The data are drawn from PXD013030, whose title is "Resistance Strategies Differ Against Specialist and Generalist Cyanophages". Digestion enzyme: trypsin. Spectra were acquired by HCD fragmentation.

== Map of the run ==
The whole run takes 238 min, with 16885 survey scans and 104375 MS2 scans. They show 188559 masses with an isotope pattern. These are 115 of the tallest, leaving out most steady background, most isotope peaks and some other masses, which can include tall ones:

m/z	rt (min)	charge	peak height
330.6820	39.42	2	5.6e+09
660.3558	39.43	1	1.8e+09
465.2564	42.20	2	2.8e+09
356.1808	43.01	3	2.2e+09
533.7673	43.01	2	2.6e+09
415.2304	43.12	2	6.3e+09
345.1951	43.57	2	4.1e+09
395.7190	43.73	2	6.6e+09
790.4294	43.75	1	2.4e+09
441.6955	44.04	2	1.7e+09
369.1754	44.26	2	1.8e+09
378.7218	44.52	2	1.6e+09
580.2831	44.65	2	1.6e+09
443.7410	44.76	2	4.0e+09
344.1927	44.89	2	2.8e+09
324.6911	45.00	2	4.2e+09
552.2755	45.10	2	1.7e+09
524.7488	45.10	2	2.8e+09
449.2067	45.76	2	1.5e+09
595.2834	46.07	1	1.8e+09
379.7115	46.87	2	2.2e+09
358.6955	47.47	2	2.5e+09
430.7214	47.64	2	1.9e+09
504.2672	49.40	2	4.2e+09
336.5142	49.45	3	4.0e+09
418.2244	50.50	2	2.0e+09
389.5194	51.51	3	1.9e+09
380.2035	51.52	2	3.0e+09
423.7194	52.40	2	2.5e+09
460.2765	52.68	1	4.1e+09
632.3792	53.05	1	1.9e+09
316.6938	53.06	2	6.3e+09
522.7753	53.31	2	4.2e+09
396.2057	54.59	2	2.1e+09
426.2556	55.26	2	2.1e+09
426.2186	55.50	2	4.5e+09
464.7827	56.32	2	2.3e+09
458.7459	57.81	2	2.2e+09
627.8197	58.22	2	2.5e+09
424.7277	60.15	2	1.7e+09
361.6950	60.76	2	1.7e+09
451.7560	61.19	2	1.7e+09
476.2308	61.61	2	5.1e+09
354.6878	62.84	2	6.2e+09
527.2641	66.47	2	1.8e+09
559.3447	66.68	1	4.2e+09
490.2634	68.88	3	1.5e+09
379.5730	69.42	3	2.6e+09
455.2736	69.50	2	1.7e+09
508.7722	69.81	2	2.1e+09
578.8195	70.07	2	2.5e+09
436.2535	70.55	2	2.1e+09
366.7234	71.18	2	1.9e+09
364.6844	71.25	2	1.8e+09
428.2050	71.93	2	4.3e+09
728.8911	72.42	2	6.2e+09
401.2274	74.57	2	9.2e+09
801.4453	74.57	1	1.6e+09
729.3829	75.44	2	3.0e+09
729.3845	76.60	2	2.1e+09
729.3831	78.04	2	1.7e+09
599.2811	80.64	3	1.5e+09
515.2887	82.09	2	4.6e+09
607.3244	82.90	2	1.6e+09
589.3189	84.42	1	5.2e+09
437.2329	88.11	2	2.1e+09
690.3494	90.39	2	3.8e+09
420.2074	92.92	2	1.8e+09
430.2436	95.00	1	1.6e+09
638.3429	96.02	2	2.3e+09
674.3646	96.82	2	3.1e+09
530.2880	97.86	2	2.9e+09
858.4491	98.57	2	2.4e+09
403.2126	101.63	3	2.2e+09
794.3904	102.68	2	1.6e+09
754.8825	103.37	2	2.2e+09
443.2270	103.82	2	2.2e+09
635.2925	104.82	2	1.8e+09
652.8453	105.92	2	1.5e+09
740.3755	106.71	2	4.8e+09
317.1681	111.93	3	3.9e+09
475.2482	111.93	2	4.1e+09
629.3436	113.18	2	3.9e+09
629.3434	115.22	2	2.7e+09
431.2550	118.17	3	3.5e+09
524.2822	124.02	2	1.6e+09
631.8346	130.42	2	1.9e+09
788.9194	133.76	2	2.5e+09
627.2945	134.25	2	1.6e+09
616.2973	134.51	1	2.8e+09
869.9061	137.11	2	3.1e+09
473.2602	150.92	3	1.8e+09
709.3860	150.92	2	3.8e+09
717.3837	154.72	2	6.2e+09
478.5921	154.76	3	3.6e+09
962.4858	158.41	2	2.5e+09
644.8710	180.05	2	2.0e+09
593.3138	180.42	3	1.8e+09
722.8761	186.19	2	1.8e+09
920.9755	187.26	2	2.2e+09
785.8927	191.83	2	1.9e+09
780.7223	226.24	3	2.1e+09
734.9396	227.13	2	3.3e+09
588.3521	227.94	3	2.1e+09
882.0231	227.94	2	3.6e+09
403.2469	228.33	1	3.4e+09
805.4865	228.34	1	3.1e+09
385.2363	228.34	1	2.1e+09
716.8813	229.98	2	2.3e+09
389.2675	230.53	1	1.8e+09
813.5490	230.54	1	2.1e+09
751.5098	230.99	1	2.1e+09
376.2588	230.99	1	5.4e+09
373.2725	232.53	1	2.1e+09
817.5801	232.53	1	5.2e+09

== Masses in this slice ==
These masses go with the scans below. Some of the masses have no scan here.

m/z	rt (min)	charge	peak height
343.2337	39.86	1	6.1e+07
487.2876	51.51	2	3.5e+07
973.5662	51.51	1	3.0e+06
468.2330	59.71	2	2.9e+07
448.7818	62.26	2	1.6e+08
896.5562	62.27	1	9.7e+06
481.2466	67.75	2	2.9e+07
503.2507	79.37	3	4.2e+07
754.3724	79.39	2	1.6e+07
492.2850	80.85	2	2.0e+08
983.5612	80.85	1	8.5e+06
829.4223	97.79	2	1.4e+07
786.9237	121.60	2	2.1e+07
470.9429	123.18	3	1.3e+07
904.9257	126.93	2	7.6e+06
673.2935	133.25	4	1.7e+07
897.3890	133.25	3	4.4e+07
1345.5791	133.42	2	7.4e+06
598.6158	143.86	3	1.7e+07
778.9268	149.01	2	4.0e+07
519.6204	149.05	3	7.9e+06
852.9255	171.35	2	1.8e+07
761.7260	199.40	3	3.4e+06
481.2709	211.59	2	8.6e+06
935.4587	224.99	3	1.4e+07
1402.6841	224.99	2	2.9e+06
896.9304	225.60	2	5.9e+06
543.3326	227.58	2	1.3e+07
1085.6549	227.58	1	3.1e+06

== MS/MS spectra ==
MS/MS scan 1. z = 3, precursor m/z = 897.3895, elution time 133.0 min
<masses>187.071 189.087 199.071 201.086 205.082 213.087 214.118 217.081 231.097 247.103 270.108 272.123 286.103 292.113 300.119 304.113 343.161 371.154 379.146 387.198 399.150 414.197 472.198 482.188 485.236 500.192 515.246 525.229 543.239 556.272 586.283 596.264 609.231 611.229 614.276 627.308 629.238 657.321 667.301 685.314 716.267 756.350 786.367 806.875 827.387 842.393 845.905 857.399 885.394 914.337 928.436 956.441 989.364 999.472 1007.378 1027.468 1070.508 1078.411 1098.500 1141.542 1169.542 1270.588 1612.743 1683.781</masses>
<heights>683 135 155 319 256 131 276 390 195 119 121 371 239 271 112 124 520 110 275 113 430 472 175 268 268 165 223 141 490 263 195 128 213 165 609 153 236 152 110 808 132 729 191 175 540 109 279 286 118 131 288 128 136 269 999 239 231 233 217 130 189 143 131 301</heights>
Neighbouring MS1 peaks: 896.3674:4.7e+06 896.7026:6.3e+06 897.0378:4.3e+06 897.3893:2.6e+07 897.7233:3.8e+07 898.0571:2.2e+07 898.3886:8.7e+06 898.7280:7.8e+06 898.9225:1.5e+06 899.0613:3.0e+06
Putative peptide: AAAEAEAAAAAEAAKAEDAPDGETESSEG
Confidence: very strong
Fragment ions:
y2-18 187.071
internal ES-28 189.087
internal ES-18 199.071
internal AE 201.086
y2 205.082
internal PD 213.087
b3 214.118
internal ES 217.081
internal ET 231.097
internal PDG 270.108
internal AAE 272.123
internal ESS-18 286.103
y3 292.113
internal ESS 304.113
b4 343.161
y4 379.146
internal DAPD 399.150
b5 414.197
a6 515.246
b6-18 525.229
b6 543.239
a7 586.283
b7-18 596.264
y6 609.231
b7 614.276
internal PDGETE 629.238
a8 657.321
b8-18 667.301
b8 685.314
b9 756.350
b18^2 806.875
b10 827.387
b19^2 842.393
y10-18 989.364
a12 999.472
y10 1007.378
b12 1027.468
a13 1070.508
y11 1078.411
b13 1098.500
a14 1141.542
b14 1169.542
b18 1612.743
b19 1683.781

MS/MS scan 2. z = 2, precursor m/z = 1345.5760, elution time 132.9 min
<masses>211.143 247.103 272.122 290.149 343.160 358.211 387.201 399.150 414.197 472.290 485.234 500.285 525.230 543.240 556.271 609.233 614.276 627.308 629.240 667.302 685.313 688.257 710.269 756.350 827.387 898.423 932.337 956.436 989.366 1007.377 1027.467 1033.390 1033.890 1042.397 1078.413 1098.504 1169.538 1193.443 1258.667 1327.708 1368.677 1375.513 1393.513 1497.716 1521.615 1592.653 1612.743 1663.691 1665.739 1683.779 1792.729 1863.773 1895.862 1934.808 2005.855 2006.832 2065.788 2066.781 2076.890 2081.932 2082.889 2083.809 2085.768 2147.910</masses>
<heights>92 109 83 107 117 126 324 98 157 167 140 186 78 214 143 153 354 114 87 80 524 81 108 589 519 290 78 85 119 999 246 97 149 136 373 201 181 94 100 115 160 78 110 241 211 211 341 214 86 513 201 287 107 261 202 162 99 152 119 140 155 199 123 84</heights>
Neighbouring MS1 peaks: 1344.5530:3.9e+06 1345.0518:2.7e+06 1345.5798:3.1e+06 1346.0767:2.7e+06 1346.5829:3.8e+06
The same neutral mass as scan 1, in a different charge state and at about the same time. Shared peaks include that scan's b12, b13, b14, b18, b19, y6, y10 and y11.
Putative peptide: AAAEAEAAAAAEAAKAEDAPDGETESSEG
Confidence: very strong
Fragment ions:
internal AAE 272.122
b4 343.160
internal DAPD 399.150
b5 414.197
b6-18 525.230
b6 543.240
y6 609.233
b7 614.276
internal PDGETE 629.240
b8-18 667.302
b8 685.313
b9 756.350
b10 827.387
b11 898.423
y10-18 989.366
y10 1007.377
b12 1027.467
y11 1078.413
b13 1098.504
b14 1169.538
y12 1193.443
b16 1368.677
y14-18 1375.513
y14 1393.513
b17 1497.716
y15 1521.615
y16 1592.653
b18 1612.743
y17 1663.691
b19 1683.779
y18 1792.729
y19 1863.773
b21 1895.862
y20 1934.808
y21 2005.855
y22 2076.890
b23 2081.932
y23 2147.910

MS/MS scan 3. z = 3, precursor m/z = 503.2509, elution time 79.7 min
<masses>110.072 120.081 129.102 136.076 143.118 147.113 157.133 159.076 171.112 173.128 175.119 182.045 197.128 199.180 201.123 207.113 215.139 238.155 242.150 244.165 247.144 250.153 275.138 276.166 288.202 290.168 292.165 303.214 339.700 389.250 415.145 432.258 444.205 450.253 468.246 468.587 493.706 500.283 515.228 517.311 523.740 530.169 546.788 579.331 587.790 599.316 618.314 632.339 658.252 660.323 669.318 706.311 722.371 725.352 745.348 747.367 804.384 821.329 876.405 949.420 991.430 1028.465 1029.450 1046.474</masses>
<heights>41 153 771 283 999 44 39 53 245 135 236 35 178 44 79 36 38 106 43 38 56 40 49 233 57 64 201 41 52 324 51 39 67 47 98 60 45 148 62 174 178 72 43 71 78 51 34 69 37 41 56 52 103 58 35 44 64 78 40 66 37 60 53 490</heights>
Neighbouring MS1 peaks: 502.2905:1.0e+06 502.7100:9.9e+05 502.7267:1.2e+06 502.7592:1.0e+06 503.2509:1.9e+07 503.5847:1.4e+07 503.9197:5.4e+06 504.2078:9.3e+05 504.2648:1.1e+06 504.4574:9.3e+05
Putative peptide: GLYKPSDDDQLTR
Confidence: very strong
Fragment ions:
imm. Y 136.076
a2 143.118
b2 171.112
y1 175.119
internal LT-18 197.128
internal LT 215.139
internal QL 242.150
y4-18^2 250.153
y2 276.166
internal YK 292.165
y3 389.250
internal PSDD 415.145
y4-17 500.283
y9-17^2 515.228
y4 517.311
y9^2 523.740
internal PSDDD 530.169
y10^2 587.790
y5 632.339
y11-18^2 660.323
y11^2 669.318
y6 747.367
b8 876.405
y8 949.420
b9 991.430
y9-18 1028.465
y9-17 1029.450
y9 1046.474

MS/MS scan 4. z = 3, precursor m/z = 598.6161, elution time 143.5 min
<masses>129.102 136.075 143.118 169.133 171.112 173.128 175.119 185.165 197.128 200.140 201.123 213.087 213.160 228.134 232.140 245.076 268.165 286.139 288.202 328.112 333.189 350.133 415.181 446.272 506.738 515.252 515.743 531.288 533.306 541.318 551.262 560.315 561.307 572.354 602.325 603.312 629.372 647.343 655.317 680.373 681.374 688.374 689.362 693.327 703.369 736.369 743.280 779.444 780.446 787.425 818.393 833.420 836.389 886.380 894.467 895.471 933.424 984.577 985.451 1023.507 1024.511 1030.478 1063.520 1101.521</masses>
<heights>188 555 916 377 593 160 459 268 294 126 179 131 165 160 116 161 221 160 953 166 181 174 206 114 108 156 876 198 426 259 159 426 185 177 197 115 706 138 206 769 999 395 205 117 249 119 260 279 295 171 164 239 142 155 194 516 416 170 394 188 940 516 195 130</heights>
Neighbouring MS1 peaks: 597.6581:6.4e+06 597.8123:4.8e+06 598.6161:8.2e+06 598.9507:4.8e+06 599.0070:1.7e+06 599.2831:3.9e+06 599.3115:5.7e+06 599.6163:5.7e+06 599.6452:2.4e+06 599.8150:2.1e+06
Putative peptide: EGYFPVAPN[Deamidated]DTAQDIR
Confidence: very strong
Fragment ions:
imm. Y 136.075
y1 175.119
internal PVA 268.165
y2 288.202
internal PN[Deamidated]D 328.112
b3 350.133
y9-18^2 506.738
y9^2 515.743
y4 531.288
y10^2 551.262
y5 602.325
b6 693.327
y6 703.369
y7 818.393
y8 933.424
y9 1030.478
y10 1101.521

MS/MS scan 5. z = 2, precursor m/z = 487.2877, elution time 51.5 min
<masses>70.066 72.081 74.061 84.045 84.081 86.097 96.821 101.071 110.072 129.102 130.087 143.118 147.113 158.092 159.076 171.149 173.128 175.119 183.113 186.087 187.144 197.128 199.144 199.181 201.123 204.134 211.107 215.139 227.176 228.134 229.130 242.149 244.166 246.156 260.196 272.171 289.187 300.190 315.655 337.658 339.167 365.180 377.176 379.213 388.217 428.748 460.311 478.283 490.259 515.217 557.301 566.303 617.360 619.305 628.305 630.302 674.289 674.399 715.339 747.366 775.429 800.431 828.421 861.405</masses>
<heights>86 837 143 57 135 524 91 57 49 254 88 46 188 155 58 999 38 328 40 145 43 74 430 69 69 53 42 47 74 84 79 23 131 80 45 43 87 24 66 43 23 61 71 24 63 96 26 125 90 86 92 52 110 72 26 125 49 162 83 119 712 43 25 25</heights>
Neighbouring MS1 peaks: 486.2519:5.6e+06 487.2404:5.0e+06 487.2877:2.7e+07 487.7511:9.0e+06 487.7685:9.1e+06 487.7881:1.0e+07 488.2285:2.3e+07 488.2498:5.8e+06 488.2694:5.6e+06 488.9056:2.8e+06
Putative peptide: VVTGGTGIAAK
Confidence: very strong
Fragment ions:
imm. V 72.081
imm. T 74.061
imm. K-17 84.081
imm. L/I 86.097
y1-18 129.102
y1-17 130.087
y1 147.113
internal TG 159.076
a2 171.149
b2 199.144
y2-17 201.123
internal GIA 242.149
y3 289.187
b3 300.190
y9-18^2 379.213
y9^2 388.217
y10-18^2 428.748
parent-18^2 478.283
y7 617.360
y9 775.429
Further peaks fit a co-eluting peptide: LNQELSDR [z=2] - y1 175.119, b2 228.134, y3 377.176, y4 490.259, y5 619.305, y6 747.366, y7 861.405

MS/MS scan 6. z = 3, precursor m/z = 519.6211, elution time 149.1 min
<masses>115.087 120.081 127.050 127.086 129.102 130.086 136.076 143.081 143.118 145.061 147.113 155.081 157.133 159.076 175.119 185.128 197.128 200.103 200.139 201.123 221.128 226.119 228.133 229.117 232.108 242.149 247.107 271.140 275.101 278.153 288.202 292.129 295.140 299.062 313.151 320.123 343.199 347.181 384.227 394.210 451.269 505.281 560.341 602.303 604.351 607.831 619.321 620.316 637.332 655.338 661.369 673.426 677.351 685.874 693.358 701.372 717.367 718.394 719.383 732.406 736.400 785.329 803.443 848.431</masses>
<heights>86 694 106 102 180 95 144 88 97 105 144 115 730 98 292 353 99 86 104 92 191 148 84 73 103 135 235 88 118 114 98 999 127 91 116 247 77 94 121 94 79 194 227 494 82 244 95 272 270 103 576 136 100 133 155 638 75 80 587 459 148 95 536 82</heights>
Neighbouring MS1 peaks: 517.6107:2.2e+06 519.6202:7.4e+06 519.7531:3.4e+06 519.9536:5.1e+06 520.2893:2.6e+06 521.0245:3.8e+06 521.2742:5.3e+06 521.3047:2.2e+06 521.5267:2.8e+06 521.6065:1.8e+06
Putative peptide: ALGTPGASVAAGVNLMK
Confidence: very strong
Fragment ions:
y1-18 129.102
y1-17 130.086
y1 147.113
a2 157.133
b2 185.128
internal AAG 200.103
internal PGA 226.119
internal AGV 228.133
b3 242.149
internal GVN 271.140
y2 278.153
internal GTPG 313.151
b4 343.199
y4 505.281
y5 604.351
y13^2 607.831
b8-18 637.332
b8 655.338
y6 661.369
y7 732.406
b9-18 736.400
y8 803.443

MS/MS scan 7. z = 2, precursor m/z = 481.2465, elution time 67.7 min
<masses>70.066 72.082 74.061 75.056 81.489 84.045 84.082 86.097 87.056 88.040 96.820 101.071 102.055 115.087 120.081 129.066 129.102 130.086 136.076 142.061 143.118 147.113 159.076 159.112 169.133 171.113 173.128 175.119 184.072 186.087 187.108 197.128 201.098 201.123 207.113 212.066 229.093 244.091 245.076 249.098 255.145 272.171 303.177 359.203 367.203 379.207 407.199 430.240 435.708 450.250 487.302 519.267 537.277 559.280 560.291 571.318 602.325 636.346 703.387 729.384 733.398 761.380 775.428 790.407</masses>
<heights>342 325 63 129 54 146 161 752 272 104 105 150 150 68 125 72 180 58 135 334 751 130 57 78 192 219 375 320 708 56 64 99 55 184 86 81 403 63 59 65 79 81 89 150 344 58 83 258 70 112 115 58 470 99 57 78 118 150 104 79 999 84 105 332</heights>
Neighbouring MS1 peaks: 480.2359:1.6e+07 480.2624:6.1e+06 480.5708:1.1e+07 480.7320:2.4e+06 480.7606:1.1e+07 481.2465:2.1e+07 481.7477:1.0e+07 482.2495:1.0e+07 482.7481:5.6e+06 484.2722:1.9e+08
Putative peptide: unassigned

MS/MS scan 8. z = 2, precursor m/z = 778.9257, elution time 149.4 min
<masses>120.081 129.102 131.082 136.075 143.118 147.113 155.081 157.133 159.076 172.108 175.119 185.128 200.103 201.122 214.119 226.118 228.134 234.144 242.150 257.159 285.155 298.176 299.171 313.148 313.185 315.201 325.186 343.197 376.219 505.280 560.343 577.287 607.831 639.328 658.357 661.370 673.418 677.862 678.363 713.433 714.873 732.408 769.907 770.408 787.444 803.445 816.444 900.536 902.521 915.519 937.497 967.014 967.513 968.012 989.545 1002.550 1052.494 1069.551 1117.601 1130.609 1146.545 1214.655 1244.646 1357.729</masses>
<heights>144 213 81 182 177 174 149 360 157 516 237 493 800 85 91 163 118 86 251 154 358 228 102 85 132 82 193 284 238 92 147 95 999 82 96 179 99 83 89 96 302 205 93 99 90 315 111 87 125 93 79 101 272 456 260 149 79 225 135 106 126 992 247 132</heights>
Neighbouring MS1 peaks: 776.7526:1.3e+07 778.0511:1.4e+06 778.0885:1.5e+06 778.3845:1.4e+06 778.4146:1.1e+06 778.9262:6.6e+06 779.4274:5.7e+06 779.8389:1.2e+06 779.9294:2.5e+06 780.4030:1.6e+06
Same neutral mass as scan 6, at another charge and at about the same time. Recurring here: scan 6's b3, b4, y1, y4, y6, y7, y8 and y13^2.
Putative peptide: ALGTPGASVAAGVNLMK
Confidence: very strong
Fragment ions:
y1-18 129.102
internal GT-28 131.082
y1 147.113
internal PG 155.081
a2 157.133
internal GT 159.076
b2 185.128
internal AAG 200.103
internal VN 214.119
internal PGA 226.118
internal NL 228.134
b3 242.150
internal VAAG 299.171
internal GTPG 313.148
a4 315.201
b4-18 325.186
b4 343.197
y4 505.280
y13^2 607.831
y14^2 658.357
y6 661.370
y15-18^2 677.862
y15-18^2 M+1 678.363
y7 732.408
parent-17^2 770.408
y8 803.445
y10 989.545
y12 1117.601
y13 1214.655

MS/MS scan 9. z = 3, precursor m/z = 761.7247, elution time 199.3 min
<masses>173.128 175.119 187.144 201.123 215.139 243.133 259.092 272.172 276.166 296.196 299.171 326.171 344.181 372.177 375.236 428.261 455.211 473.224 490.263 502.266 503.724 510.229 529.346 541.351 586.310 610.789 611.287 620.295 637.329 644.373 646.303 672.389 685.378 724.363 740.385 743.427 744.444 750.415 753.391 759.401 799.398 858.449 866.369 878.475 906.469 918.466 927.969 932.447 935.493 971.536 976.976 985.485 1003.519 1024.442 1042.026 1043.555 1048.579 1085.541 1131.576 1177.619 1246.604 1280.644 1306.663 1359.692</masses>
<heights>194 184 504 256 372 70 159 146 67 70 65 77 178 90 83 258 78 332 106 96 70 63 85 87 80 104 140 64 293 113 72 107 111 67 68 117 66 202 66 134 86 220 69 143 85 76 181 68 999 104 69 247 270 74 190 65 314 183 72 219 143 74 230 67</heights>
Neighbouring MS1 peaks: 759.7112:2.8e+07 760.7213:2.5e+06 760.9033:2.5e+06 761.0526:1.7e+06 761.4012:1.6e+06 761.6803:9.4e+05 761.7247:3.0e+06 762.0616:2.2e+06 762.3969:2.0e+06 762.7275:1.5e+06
Putative peptide: LSLDGTVTHIDQPFDDLAGLR
Confidence: very strong
Fragment ions:
a2 173.128
y1 175.119
b2 201.123
b3-18 296.196
y9^2 502.266
y5 529.346
y6 644.373
y7 759.401
y14^2 799.398
y8 906.469
y17^2 927.969
y18-17^2 976.976
y18^2 985.485
y9 1003.519
y19^2 1042.026
y20^2 1085.541
y10 1131.576
y11 1246.604
b12 1280.644
y12 1359.692
Further peaks fit a co-eluting peptide: TLEEIGQIFDVTR [z=2] - b2 215.139, y2 276.166, b3 344.181, y3 375.236, b4 473.224, y4 490.263, b5 586.310, y5 637.329, y6 750.415, y7 878.475, y8 935.493, y9 1048.579, y10 1177.619, y11 1306.663

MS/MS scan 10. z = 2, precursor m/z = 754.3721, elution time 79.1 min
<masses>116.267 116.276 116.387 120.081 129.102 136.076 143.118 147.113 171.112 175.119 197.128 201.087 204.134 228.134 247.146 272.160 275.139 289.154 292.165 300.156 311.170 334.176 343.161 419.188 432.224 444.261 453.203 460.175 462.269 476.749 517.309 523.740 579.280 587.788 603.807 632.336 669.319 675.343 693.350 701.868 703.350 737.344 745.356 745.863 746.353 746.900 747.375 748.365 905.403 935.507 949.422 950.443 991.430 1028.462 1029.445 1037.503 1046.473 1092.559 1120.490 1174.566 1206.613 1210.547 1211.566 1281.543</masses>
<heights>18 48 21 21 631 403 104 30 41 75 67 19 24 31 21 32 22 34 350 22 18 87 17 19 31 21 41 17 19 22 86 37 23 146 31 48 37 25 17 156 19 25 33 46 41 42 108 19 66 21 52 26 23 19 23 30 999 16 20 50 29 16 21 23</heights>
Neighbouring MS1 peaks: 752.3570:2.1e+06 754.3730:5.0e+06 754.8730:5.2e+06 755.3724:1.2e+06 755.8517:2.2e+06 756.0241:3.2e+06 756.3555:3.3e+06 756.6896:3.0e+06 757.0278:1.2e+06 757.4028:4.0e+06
The same neutral mass as scan 3, in a different charge state. Recurring here: that scan's y1, y4, y5, y8, y9, y9^2, y10^2 and y11^2.
Putative peptide: GLYKPSDDDQLTR
Confidence: very strong
Fragment ions:
imm. Y 136.076
a2 143.118
b2 171.112
y1 175.119
internal YK 292.165
b3 334.176
b4-18 444.261
b4 462.269
y4 517.309
y9^2 523.740
y10-17^2 579.280
y10^2 587.788
y5 632.336
y11^2 669.319
parent-17^2 745.863
y8 949.422
b9 991.430
y9-18 1028.462
y9-17 1029.445
y9 1046.473
y10 1174.566

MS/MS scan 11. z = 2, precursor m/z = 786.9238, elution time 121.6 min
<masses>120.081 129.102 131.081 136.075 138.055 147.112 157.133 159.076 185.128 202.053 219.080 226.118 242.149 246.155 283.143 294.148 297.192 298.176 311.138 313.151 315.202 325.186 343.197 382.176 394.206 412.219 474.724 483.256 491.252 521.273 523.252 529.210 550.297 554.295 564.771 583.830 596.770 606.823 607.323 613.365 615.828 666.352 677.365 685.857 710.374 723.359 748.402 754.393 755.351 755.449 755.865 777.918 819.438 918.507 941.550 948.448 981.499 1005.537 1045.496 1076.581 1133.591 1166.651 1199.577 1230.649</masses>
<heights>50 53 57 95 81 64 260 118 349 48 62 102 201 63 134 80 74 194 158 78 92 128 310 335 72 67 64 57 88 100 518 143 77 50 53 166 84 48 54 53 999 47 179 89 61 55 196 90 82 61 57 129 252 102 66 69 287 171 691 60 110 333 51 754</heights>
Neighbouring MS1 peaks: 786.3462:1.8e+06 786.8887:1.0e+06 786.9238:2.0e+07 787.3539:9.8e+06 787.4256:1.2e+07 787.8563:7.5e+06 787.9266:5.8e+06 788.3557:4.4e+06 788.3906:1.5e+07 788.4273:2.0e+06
Against scan 6, this peptide measures about 15.99 Da heavier. Recurring here: scan 6's b2, b3, b4 and y1. Shifted by that mass: scan 6's y2 to 294.148, y4 to 521.273, y6 to 677.365, y7 to 748.402, y8 to 819.438.
Putative peptide: ALGTPGASVAAGVNLM[Oxidation]K
Confidence: very strong
Fragment ions:
y1-18 129.102
internal GT-28 131.081
y1 147.112
a2 157.133
internal GT 159.076
b2 185.128
internal PGA 226.118
b3 242.149
y2 294.148
internal GTPG 313.151
a4 315.202
b4-18 325.186
b4 343.197
internal PGASV 412.219
internal PGASVA 483.256
y4 521.273
b7-18 550.297
y13-64^2 583.830
y13-18^2 606.823
y13-18^2 M+1 607.323
y6-64 613.365
y13^2 615.828
y14^2 666.352
y6 677.365
y15-18^2 685.857
y7 748.402
parent-18^2 777.918
y8 819.438
y9 918.507
y10 1005.537
y11 1076.581
y12 1133.591
y13-64 1166.651
y13 1230.649

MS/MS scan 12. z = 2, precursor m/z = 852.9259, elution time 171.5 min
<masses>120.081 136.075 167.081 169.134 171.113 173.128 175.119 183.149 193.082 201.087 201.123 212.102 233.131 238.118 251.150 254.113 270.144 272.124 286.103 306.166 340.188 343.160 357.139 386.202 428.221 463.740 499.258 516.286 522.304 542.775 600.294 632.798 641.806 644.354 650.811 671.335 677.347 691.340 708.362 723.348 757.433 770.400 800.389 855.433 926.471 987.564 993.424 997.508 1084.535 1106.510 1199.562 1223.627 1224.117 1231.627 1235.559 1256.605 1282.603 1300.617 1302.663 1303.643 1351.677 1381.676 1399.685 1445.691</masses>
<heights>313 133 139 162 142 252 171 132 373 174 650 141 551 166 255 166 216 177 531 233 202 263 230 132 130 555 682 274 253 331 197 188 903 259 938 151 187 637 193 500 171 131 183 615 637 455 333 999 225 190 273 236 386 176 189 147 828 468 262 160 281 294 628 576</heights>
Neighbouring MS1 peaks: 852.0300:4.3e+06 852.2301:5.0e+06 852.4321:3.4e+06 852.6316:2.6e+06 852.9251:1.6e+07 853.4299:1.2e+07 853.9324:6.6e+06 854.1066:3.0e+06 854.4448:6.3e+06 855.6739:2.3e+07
Putative peptide: HLSLAEGFAASDTVLSS
Confidence: very strong
Fragment ions:
imm. F 120.081
internal LS-28 173.128
y2 193.082
internal AE 201.087
internal LS 201.123
b2 251.150
y3 306.166
b8^2 428.221
b9^2 463.740
b10^2 499.258
b5 522.304
b11^2 542.775
b12^2 600.294
b13-18^2 641.806
b13^2 650.811
b14-18^2 691.340
b7 708.362
b8 855.433
b9 926.471
b10 997.508
b11 1084.535
b12 1199.562
b13-18 1282.603
b13 1300.617
b14-18 1381.676
b14 1399.685

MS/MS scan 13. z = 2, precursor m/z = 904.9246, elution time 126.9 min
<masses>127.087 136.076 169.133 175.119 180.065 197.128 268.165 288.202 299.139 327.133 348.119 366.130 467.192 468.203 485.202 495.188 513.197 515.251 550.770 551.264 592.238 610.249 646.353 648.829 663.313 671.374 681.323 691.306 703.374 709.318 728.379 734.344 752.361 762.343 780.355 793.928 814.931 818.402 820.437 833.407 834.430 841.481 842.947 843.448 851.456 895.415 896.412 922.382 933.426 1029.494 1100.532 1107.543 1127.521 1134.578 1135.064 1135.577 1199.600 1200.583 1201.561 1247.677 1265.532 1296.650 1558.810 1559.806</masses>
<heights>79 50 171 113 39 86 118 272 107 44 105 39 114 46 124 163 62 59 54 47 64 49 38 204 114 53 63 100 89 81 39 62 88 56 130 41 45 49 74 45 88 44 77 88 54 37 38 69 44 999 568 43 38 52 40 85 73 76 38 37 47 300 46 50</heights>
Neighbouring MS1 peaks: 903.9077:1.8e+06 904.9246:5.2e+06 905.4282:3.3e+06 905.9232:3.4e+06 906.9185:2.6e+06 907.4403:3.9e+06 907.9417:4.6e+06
Putative peptide: unassigned

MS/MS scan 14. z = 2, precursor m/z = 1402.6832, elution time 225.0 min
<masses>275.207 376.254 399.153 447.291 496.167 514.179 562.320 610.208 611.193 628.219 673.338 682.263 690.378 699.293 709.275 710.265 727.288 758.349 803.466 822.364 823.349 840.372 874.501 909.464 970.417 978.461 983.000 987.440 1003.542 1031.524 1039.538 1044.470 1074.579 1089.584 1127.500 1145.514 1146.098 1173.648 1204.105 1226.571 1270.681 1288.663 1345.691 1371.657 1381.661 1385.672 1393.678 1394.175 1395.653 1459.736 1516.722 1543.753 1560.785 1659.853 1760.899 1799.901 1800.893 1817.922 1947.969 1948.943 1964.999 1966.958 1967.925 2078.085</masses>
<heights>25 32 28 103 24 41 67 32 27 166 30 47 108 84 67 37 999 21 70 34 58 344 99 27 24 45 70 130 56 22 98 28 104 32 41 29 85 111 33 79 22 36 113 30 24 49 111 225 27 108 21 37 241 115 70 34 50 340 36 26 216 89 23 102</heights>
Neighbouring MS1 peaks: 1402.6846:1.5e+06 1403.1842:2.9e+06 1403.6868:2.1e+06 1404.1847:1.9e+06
Putative peptide: [Gln->pyro-Glu]-QTGEDNVLFGTVTNGDVAEAIQDATKK
Confidence: very strong
Fragment ions:
y2 275.207
y3 376.254
b4 399.153
y4 447.291
b5-18 496.167
b5 514.179
y5 562.320
b6-18 610.208
b6-17 611.193
b6 628.219
y6 690.378
a7 699.293
b7-18 709.275
b7-17 710.265
b7 727.288
y7 803.466
b8-18 822.364
b8-17 823.349
b8 840.372
y8 874.501
y18^2 909.464
b9-17 970.417
y19^2 983.000
b9 987.440
y9 1003.542
y20^2 1039.538
b10 1044.470
y10 1074.579
b11-18 1127.500
b11 1145.514
y22^2 1146.098
y11 1173.648
b12-18 1226.571
y12 1288.663
y13 1345.691
parent-18^2 1393.678
parent-17^2 1394.175
y14 1459.736
y15-17 1543.753
y15 1560.785
y16 1659.853
y17 1760.899
y18-18 1799.901
y18-17 1800.893
y18 1817.922
y19-17 1947.969
y19 1964.999
y20 2078.085

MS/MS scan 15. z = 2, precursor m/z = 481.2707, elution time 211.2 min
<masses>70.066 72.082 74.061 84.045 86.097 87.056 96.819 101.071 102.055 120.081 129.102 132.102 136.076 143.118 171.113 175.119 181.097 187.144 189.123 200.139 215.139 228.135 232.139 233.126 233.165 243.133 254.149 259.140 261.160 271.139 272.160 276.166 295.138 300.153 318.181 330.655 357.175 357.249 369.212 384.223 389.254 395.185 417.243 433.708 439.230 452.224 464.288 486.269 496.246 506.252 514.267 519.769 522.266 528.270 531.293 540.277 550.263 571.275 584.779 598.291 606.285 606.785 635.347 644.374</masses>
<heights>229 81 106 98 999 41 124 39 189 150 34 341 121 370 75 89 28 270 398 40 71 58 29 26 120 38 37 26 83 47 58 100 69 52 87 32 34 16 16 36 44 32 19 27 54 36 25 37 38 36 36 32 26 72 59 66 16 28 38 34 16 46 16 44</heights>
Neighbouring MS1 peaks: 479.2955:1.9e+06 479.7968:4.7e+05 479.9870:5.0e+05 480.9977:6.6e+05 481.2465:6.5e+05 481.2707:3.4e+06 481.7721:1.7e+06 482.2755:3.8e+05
Putative peptide: FLGVNLEGL
Confidence: very strong
Fragment ions:
imm. V 72.082
imm. E-18 84.045
imm. L/I 86.097
imm. N 87.056
imm. E 102.055
imm. F 120.081
y1 132.102
y2-18 171.113
y2 189.123
internal NL-28 200.139
internal LE-28 215.139
internal NL 228.135
a2 233.165
internal LE 243.133
b2 261.160
internal GVN 271.139
y3-18 300.153
b3 318.181
internal NLE 357.175
internal LGVN 384.223
b5-17 514.267
y5-17 528.270
b5 531.293
b6 644.374

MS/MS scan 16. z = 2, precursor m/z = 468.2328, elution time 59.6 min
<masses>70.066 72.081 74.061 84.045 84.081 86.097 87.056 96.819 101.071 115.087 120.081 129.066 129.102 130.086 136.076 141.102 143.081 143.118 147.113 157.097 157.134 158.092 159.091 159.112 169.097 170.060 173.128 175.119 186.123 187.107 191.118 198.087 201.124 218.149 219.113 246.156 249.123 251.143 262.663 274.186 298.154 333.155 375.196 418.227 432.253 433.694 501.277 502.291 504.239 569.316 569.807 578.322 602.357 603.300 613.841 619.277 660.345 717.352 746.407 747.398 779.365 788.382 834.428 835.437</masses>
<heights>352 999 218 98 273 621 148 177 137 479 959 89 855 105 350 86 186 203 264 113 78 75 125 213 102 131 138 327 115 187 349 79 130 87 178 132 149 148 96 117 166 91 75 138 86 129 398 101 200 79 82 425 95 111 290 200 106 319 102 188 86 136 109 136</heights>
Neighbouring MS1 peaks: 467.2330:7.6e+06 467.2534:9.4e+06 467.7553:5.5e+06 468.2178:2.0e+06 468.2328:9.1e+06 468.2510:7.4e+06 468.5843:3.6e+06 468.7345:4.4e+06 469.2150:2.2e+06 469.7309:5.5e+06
Putative peptide: FANVEEAR
Confidence: very strong
Fragment ions:
imm. V 72.081
imm. E-18 84.045
imm. N 87.056
imm. F 120.081
y1-17 158.092
y1 175.119
a2 191.118
b2 219.113
y2 246.156
b3 333.155
y3 375.196
y4 504.239
y6 717.352
y7 788.382

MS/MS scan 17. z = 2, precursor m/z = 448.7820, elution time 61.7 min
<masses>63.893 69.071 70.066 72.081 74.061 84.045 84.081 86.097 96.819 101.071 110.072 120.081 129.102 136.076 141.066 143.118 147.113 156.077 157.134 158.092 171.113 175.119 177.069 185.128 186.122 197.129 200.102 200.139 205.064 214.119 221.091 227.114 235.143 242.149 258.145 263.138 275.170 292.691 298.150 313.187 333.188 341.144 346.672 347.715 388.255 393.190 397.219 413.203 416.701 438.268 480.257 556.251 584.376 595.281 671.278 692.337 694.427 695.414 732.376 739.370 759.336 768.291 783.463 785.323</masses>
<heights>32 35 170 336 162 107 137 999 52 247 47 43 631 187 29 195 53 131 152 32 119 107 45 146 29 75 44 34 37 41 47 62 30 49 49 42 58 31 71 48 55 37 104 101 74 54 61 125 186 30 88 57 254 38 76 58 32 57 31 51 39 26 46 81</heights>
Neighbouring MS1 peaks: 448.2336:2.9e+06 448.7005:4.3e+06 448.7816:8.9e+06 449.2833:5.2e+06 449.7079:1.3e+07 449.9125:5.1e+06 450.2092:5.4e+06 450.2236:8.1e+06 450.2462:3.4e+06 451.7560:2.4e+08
Putative peptide: IAQPVIQK
Confidence: very strong
Fragment ions:
imm. P 70.066
imm. V 72.081
imm. Q-17 84.045
imm. K-17 84.081
imm. L/I 86.097
imm. Q 101.071
y1-18 129.102
y1 147.113
a2 157.134
b2 185.128
y2-17 258.145
y2 275.170
y5^2 292.691
b3 313.187
y3 388.255
internal QPVI 438.268
y5 584.376
y6-17 695.414
y7 783.463
Further peaks fit a co-eluting peptide: M[Oxidation]GPDFSAR [z=2] - y1 175.119, b2 205.064, y3 333.188, y4 480.257, y5 595.281, y6 692.337

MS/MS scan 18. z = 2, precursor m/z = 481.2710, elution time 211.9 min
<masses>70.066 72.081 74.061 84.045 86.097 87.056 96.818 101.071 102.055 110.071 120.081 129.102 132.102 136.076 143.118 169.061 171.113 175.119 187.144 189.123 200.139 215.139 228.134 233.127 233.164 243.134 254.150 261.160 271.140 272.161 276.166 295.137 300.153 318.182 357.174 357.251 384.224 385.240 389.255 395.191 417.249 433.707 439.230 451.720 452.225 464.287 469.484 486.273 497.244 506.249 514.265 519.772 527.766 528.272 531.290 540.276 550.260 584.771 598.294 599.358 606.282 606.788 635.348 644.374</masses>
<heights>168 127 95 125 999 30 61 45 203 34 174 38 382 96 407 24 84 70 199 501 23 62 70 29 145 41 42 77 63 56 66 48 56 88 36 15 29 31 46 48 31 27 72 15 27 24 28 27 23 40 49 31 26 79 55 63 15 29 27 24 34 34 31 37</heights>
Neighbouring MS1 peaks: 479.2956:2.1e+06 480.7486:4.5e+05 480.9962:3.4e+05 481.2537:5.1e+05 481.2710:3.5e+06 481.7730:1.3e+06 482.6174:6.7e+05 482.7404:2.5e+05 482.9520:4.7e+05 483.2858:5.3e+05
Same precursor as scan 15. Shared peaks include scan 15's b2, b3, b5, b6, y1 and y2.
Putative peptide: FLGVNLEGL
Confidence: very strong
Fragment ions:
imm. V 72.081
imm. E-18 84.045
imm. L/I 86.097
imm. N 87.056
imm. E 102.055
imm. F 120.081
y1 132.102
y2-18 171.113
y2 189.123
internal NL-28 200.139
internal LE-28 215.139
internal NL 228.134
a2 233.164
internal LE 243.134
b2 261.160
internal GVN 271.140
y3-18 300.153
b3 318.182
internal NLE 357.174
internal LGVN 384.224
a4 389.255
b4 417.249
b5-17 514.265
b5 531.290
b6 644.374

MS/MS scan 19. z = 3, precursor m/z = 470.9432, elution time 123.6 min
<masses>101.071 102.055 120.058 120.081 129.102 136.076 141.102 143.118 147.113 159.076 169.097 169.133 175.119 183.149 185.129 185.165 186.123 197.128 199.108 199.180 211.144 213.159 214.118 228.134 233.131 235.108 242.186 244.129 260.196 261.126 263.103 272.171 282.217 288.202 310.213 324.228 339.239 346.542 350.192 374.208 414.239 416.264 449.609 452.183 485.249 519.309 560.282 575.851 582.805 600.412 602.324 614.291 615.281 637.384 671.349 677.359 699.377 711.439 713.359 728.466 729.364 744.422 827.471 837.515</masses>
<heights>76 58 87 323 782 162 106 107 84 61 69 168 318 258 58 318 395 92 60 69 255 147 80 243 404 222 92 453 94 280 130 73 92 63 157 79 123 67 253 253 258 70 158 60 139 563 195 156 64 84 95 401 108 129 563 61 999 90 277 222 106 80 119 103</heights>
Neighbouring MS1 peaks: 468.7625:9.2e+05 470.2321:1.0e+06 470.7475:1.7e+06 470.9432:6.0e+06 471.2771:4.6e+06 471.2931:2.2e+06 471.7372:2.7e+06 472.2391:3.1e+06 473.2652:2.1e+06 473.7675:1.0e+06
Putative peptide: M[Oxidation]LIPLKPGELQR
Confidence: very strong
Fragment ions:
imm. Q 101.071
imm. E 102.055
y1 175.119
b2-64 197.128
a2 233.131
b2 261.126
b3-64 310.213
internal LIP 324.228
internal PLK 339.239
y9^3 346.542
y6^2 350.192
b3 374.208
y7^2 414.239
y3 416.264
parent-64^3 449.609
y9^2 519.309
y10^2 575.851
y5 602.324
y6 699.377
y7 827.471

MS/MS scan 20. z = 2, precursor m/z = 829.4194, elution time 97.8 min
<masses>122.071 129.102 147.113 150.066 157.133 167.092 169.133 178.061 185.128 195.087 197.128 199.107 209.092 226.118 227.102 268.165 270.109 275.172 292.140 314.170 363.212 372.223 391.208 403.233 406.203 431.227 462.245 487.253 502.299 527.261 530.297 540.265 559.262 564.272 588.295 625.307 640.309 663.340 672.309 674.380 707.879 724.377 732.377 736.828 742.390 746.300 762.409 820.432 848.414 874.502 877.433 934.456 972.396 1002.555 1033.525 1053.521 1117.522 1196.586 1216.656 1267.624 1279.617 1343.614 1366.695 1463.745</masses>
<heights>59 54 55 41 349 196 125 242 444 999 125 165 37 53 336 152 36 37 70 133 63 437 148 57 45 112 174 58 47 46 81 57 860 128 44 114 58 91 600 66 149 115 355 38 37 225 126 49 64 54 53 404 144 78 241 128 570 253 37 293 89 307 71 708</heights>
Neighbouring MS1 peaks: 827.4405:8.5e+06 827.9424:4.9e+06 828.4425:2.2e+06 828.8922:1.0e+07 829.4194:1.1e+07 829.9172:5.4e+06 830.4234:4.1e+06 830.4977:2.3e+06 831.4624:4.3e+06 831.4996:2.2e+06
Putative peptide: GHPVAYVGDVVGTGSSR
Confidence: very strong
Fragment ions:
a2 167.092
b2 195.087
internal PVA 268.165
b3 292.140
a4 363.212
b4 391.208
y4 406.203
internal PVAY 431.227
b5 462.245
internal PVAYV 530.297
y6 564.272
b6 625.307
y7 663.340
b7 724.377
y15^2 732.377
y8 762.409
y9 877.433
y10 934.456
y11 1033.525
y12 1196.586
y13 1267.624
y14 1366.695
y15 1463.745
Further peaks fit a co-eluting peptide: ALEPEPGDM[Oxidation]LTDPQK [z=2] - y1 147.113, b2 185.128, y2 275.172, b3 314.170, y3 372.223, y4 487.253, b5 540.265, y5 588.295, y7 848.414, y10 1117.522, y12 1343.614

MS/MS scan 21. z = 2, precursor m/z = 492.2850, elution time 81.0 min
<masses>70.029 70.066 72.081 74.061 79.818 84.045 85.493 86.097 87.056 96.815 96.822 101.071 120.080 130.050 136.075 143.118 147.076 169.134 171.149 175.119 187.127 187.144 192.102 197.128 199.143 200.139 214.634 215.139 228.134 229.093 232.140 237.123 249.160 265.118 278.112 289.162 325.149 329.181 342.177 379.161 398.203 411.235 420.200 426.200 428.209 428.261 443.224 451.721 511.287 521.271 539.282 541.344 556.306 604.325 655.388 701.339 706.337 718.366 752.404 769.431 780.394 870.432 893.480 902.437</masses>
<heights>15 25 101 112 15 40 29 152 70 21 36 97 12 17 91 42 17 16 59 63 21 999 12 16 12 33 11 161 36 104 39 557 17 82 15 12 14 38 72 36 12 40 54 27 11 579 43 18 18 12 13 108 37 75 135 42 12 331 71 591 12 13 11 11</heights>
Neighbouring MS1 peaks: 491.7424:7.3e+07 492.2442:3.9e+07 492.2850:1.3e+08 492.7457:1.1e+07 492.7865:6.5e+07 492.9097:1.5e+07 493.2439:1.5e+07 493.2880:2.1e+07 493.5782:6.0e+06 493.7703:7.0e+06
Putative peptide: TINNLPVGR
Confidence: very strong
Fragment ions:
imm. P 70.066
imm. V 72.081
a1 74.061
imm. L/I 86.097
imm. N 87.056
y1 175.119
a2 187.144
b2-18 197.128
internal IN-28 200.139
y4^2 214.634
b2 215.139
internal IN 228.134
internal NN 229.093
y2 232.140
b3 329.181
internal INN 342.177
y4-17 411.235
b4-17 426.200
y4 428.261
b4 443.224
b5-17 539.282
y5 541.344
b5 556.306
y6 655.388
y7-17 752.404
y7 769.431

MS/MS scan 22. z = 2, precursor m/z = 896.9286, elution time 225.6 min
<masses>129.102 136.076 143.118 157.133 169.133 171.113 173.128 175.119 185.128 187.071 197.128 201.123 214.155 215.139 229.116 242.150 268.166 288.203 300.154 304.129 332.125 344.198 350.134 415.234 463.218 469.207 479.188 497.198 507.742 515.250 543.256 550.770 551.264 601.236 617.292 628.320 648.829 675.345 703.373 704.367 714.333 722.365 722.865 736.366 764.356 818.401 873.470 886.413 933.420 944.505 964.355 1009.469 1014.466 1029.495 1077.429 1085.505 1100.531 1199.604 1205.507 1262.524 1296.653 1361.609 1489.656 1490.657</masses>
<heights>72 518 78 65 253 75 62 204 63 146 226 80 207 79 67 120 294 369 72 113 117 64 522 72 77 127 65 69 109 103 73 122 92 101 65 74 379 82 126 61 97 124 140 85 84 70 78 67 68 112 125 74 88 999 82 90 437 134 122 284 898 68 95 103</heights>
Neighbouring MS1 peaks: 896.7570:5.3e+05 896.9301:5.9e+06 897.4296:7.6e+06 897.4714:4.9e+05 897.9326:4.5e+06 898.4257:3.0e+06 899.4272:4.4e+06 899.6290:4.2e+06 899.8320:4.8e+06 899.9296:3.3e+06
Compared with scan 4, the neutral mass is about 0.98 Da lighter. Shared peaks include that scan's b3, y1, y2, y6 and y7. Moved by the same mass, divided by the ion's charge: scan 4's y9 to 1029.495, y9^2 to 515.250, y10 to 1100.531, y10^2 to 550.770.
Putative peptide: EGYFPVAPNDTAQDIR
Confidence: very strong
Fragment ions:
imm. Y 136.076
internal VA-28 143.118
internal PV-28 169.133
internal VA 171.113
y1 175.119
b2 187.071
internal PV 197.128
internal DI-28 201.123
internal DI 229.116
internal PVA 268.166
y2 288.203
b3-18 332.125
internal FPV 344.198
b3 350.134
internal FPVA 415.234
a4 469.207
b4-18 479.188
b4 497.198
y9^2 515.250
y10^2 550.770
y12^2 648.829
y6 703.373
y13^2 722.365
y13^2 M+1 722.865
a7 736.366
b7 764.356
y7 818.401
y9 1029.495
y10 1100.531
y11 1199.604
y12 1296.653

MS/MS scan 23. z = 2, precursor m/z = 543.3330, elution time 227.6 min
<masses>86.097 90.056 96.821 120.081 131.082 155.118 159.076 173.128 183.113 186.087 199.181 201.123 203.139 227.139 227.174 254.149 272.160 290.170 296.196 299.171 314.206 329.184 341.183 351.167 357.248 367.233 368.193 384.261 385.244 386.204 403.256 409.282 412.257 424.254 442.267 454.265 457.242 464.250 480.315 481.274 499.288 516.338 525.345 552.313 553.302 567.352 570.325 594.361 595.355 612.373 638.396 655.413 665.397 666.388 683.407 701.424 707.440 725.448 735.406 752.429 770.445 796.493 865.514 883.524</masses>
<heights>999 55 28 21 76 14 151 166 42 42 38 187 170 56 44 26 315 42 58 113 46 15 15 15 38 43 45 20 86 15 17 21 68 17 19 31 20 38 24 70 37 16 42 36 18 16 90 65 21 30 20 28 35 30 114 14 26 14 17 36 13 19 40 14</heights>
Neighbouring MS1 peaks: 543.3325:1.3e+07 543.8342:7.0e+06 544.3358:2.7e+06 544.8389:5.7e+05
Putative peptide: SALIGQLLSLA
Confidence: very strong
Fragment ions:
imm. L/I 86.097
y1 90.056
a2 131.082
b2 159.076
internal LS-28 173.128
internal LS-18 183.113
internal GQ 186.087
internal LI-28 199.181
internal LS 201.123
y2 203.139
internal LI 227.174
b3-18 254.149
b3 272.160
y3 290.170
internal LLS-18 296.196
internal IGQ 299.171
internal LLS 314.206
a4 357.248
b4-18 367.233
b4 385.244
y4 403.256
internal LIGQ 412.257
b5-18 424.254
b5 442.267
y5 516.338
b6-18 552.313
b6-17 553.302
b6 570.325
a7 655.413
b7-18 665.397
b7-17 666.388
b7 683.407
y7 701.424
b8 796.493
b9-18 865.514
b9 883.524

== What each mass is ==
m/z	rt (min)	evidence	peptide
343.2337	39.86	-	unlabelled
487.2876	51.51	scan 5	VVTGGTGIAAK
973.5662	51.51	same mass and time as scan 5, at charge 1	VVTGGTGIAAK
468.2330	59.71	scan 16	FANVEEAR
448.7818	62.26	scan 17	IAQPVIQK
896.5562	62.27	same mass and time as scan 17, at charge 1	IAQPVIQK
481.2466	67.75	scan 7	unlabelled
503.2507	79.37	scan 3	GLYKPSDDDQLTR
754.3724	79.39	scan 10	GLYKPSDDDQLTR
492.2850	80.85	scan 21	TINNLPVGR
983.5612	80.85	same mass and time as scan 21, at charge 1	TINNLPVGR
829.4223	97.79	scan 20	GHPVAYVGDVVGTGSSR
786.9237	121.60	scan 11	ALGTPGASVAAGVNLM[Oxidation]K
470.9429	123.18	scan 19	M[Oxidation]LIPLKPGELQR
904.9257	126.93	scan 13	unlabelled
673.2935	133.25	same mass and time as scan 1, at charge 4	AAAEAEAAAAAEAAKAEDAPDGETESSEG
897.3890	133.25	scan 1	AAAEAEAAAAAEAAKAEDAPDGETESSEG
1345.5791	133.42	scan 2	AAAEAEAAAAAEAAKAEDAPDGETESSEG
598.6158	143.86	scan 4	EGYFPVAPN[Deamidated]DTAQDIR
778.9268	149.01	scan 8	ALGTPGASVAAGVNLMK
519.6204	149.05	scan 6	ALGTPGASVAAGVNLMK
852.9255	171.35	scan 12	HLSLAEGFAASDTVLSS
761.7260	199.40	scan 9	LSLDGTVTHIDQPFDDLAGLR
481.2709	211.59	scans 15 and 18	FLGVNLEGL
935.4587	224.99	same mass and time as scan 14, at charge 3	[Gln->pyro-Glu]-QTGEDNVLFGTVTNGDVAEAIQDATKK
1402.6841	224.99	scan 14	[Gln->pyro-Glu]-QTGEDNVLFGTVTNGDVAEAIQDATKK
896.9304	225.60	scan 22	EGYFPVAPNDTAQDIR
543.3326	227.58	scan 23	SALIGQLLSLA
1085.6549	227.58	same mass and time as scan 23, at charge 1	SALIGQLLSLA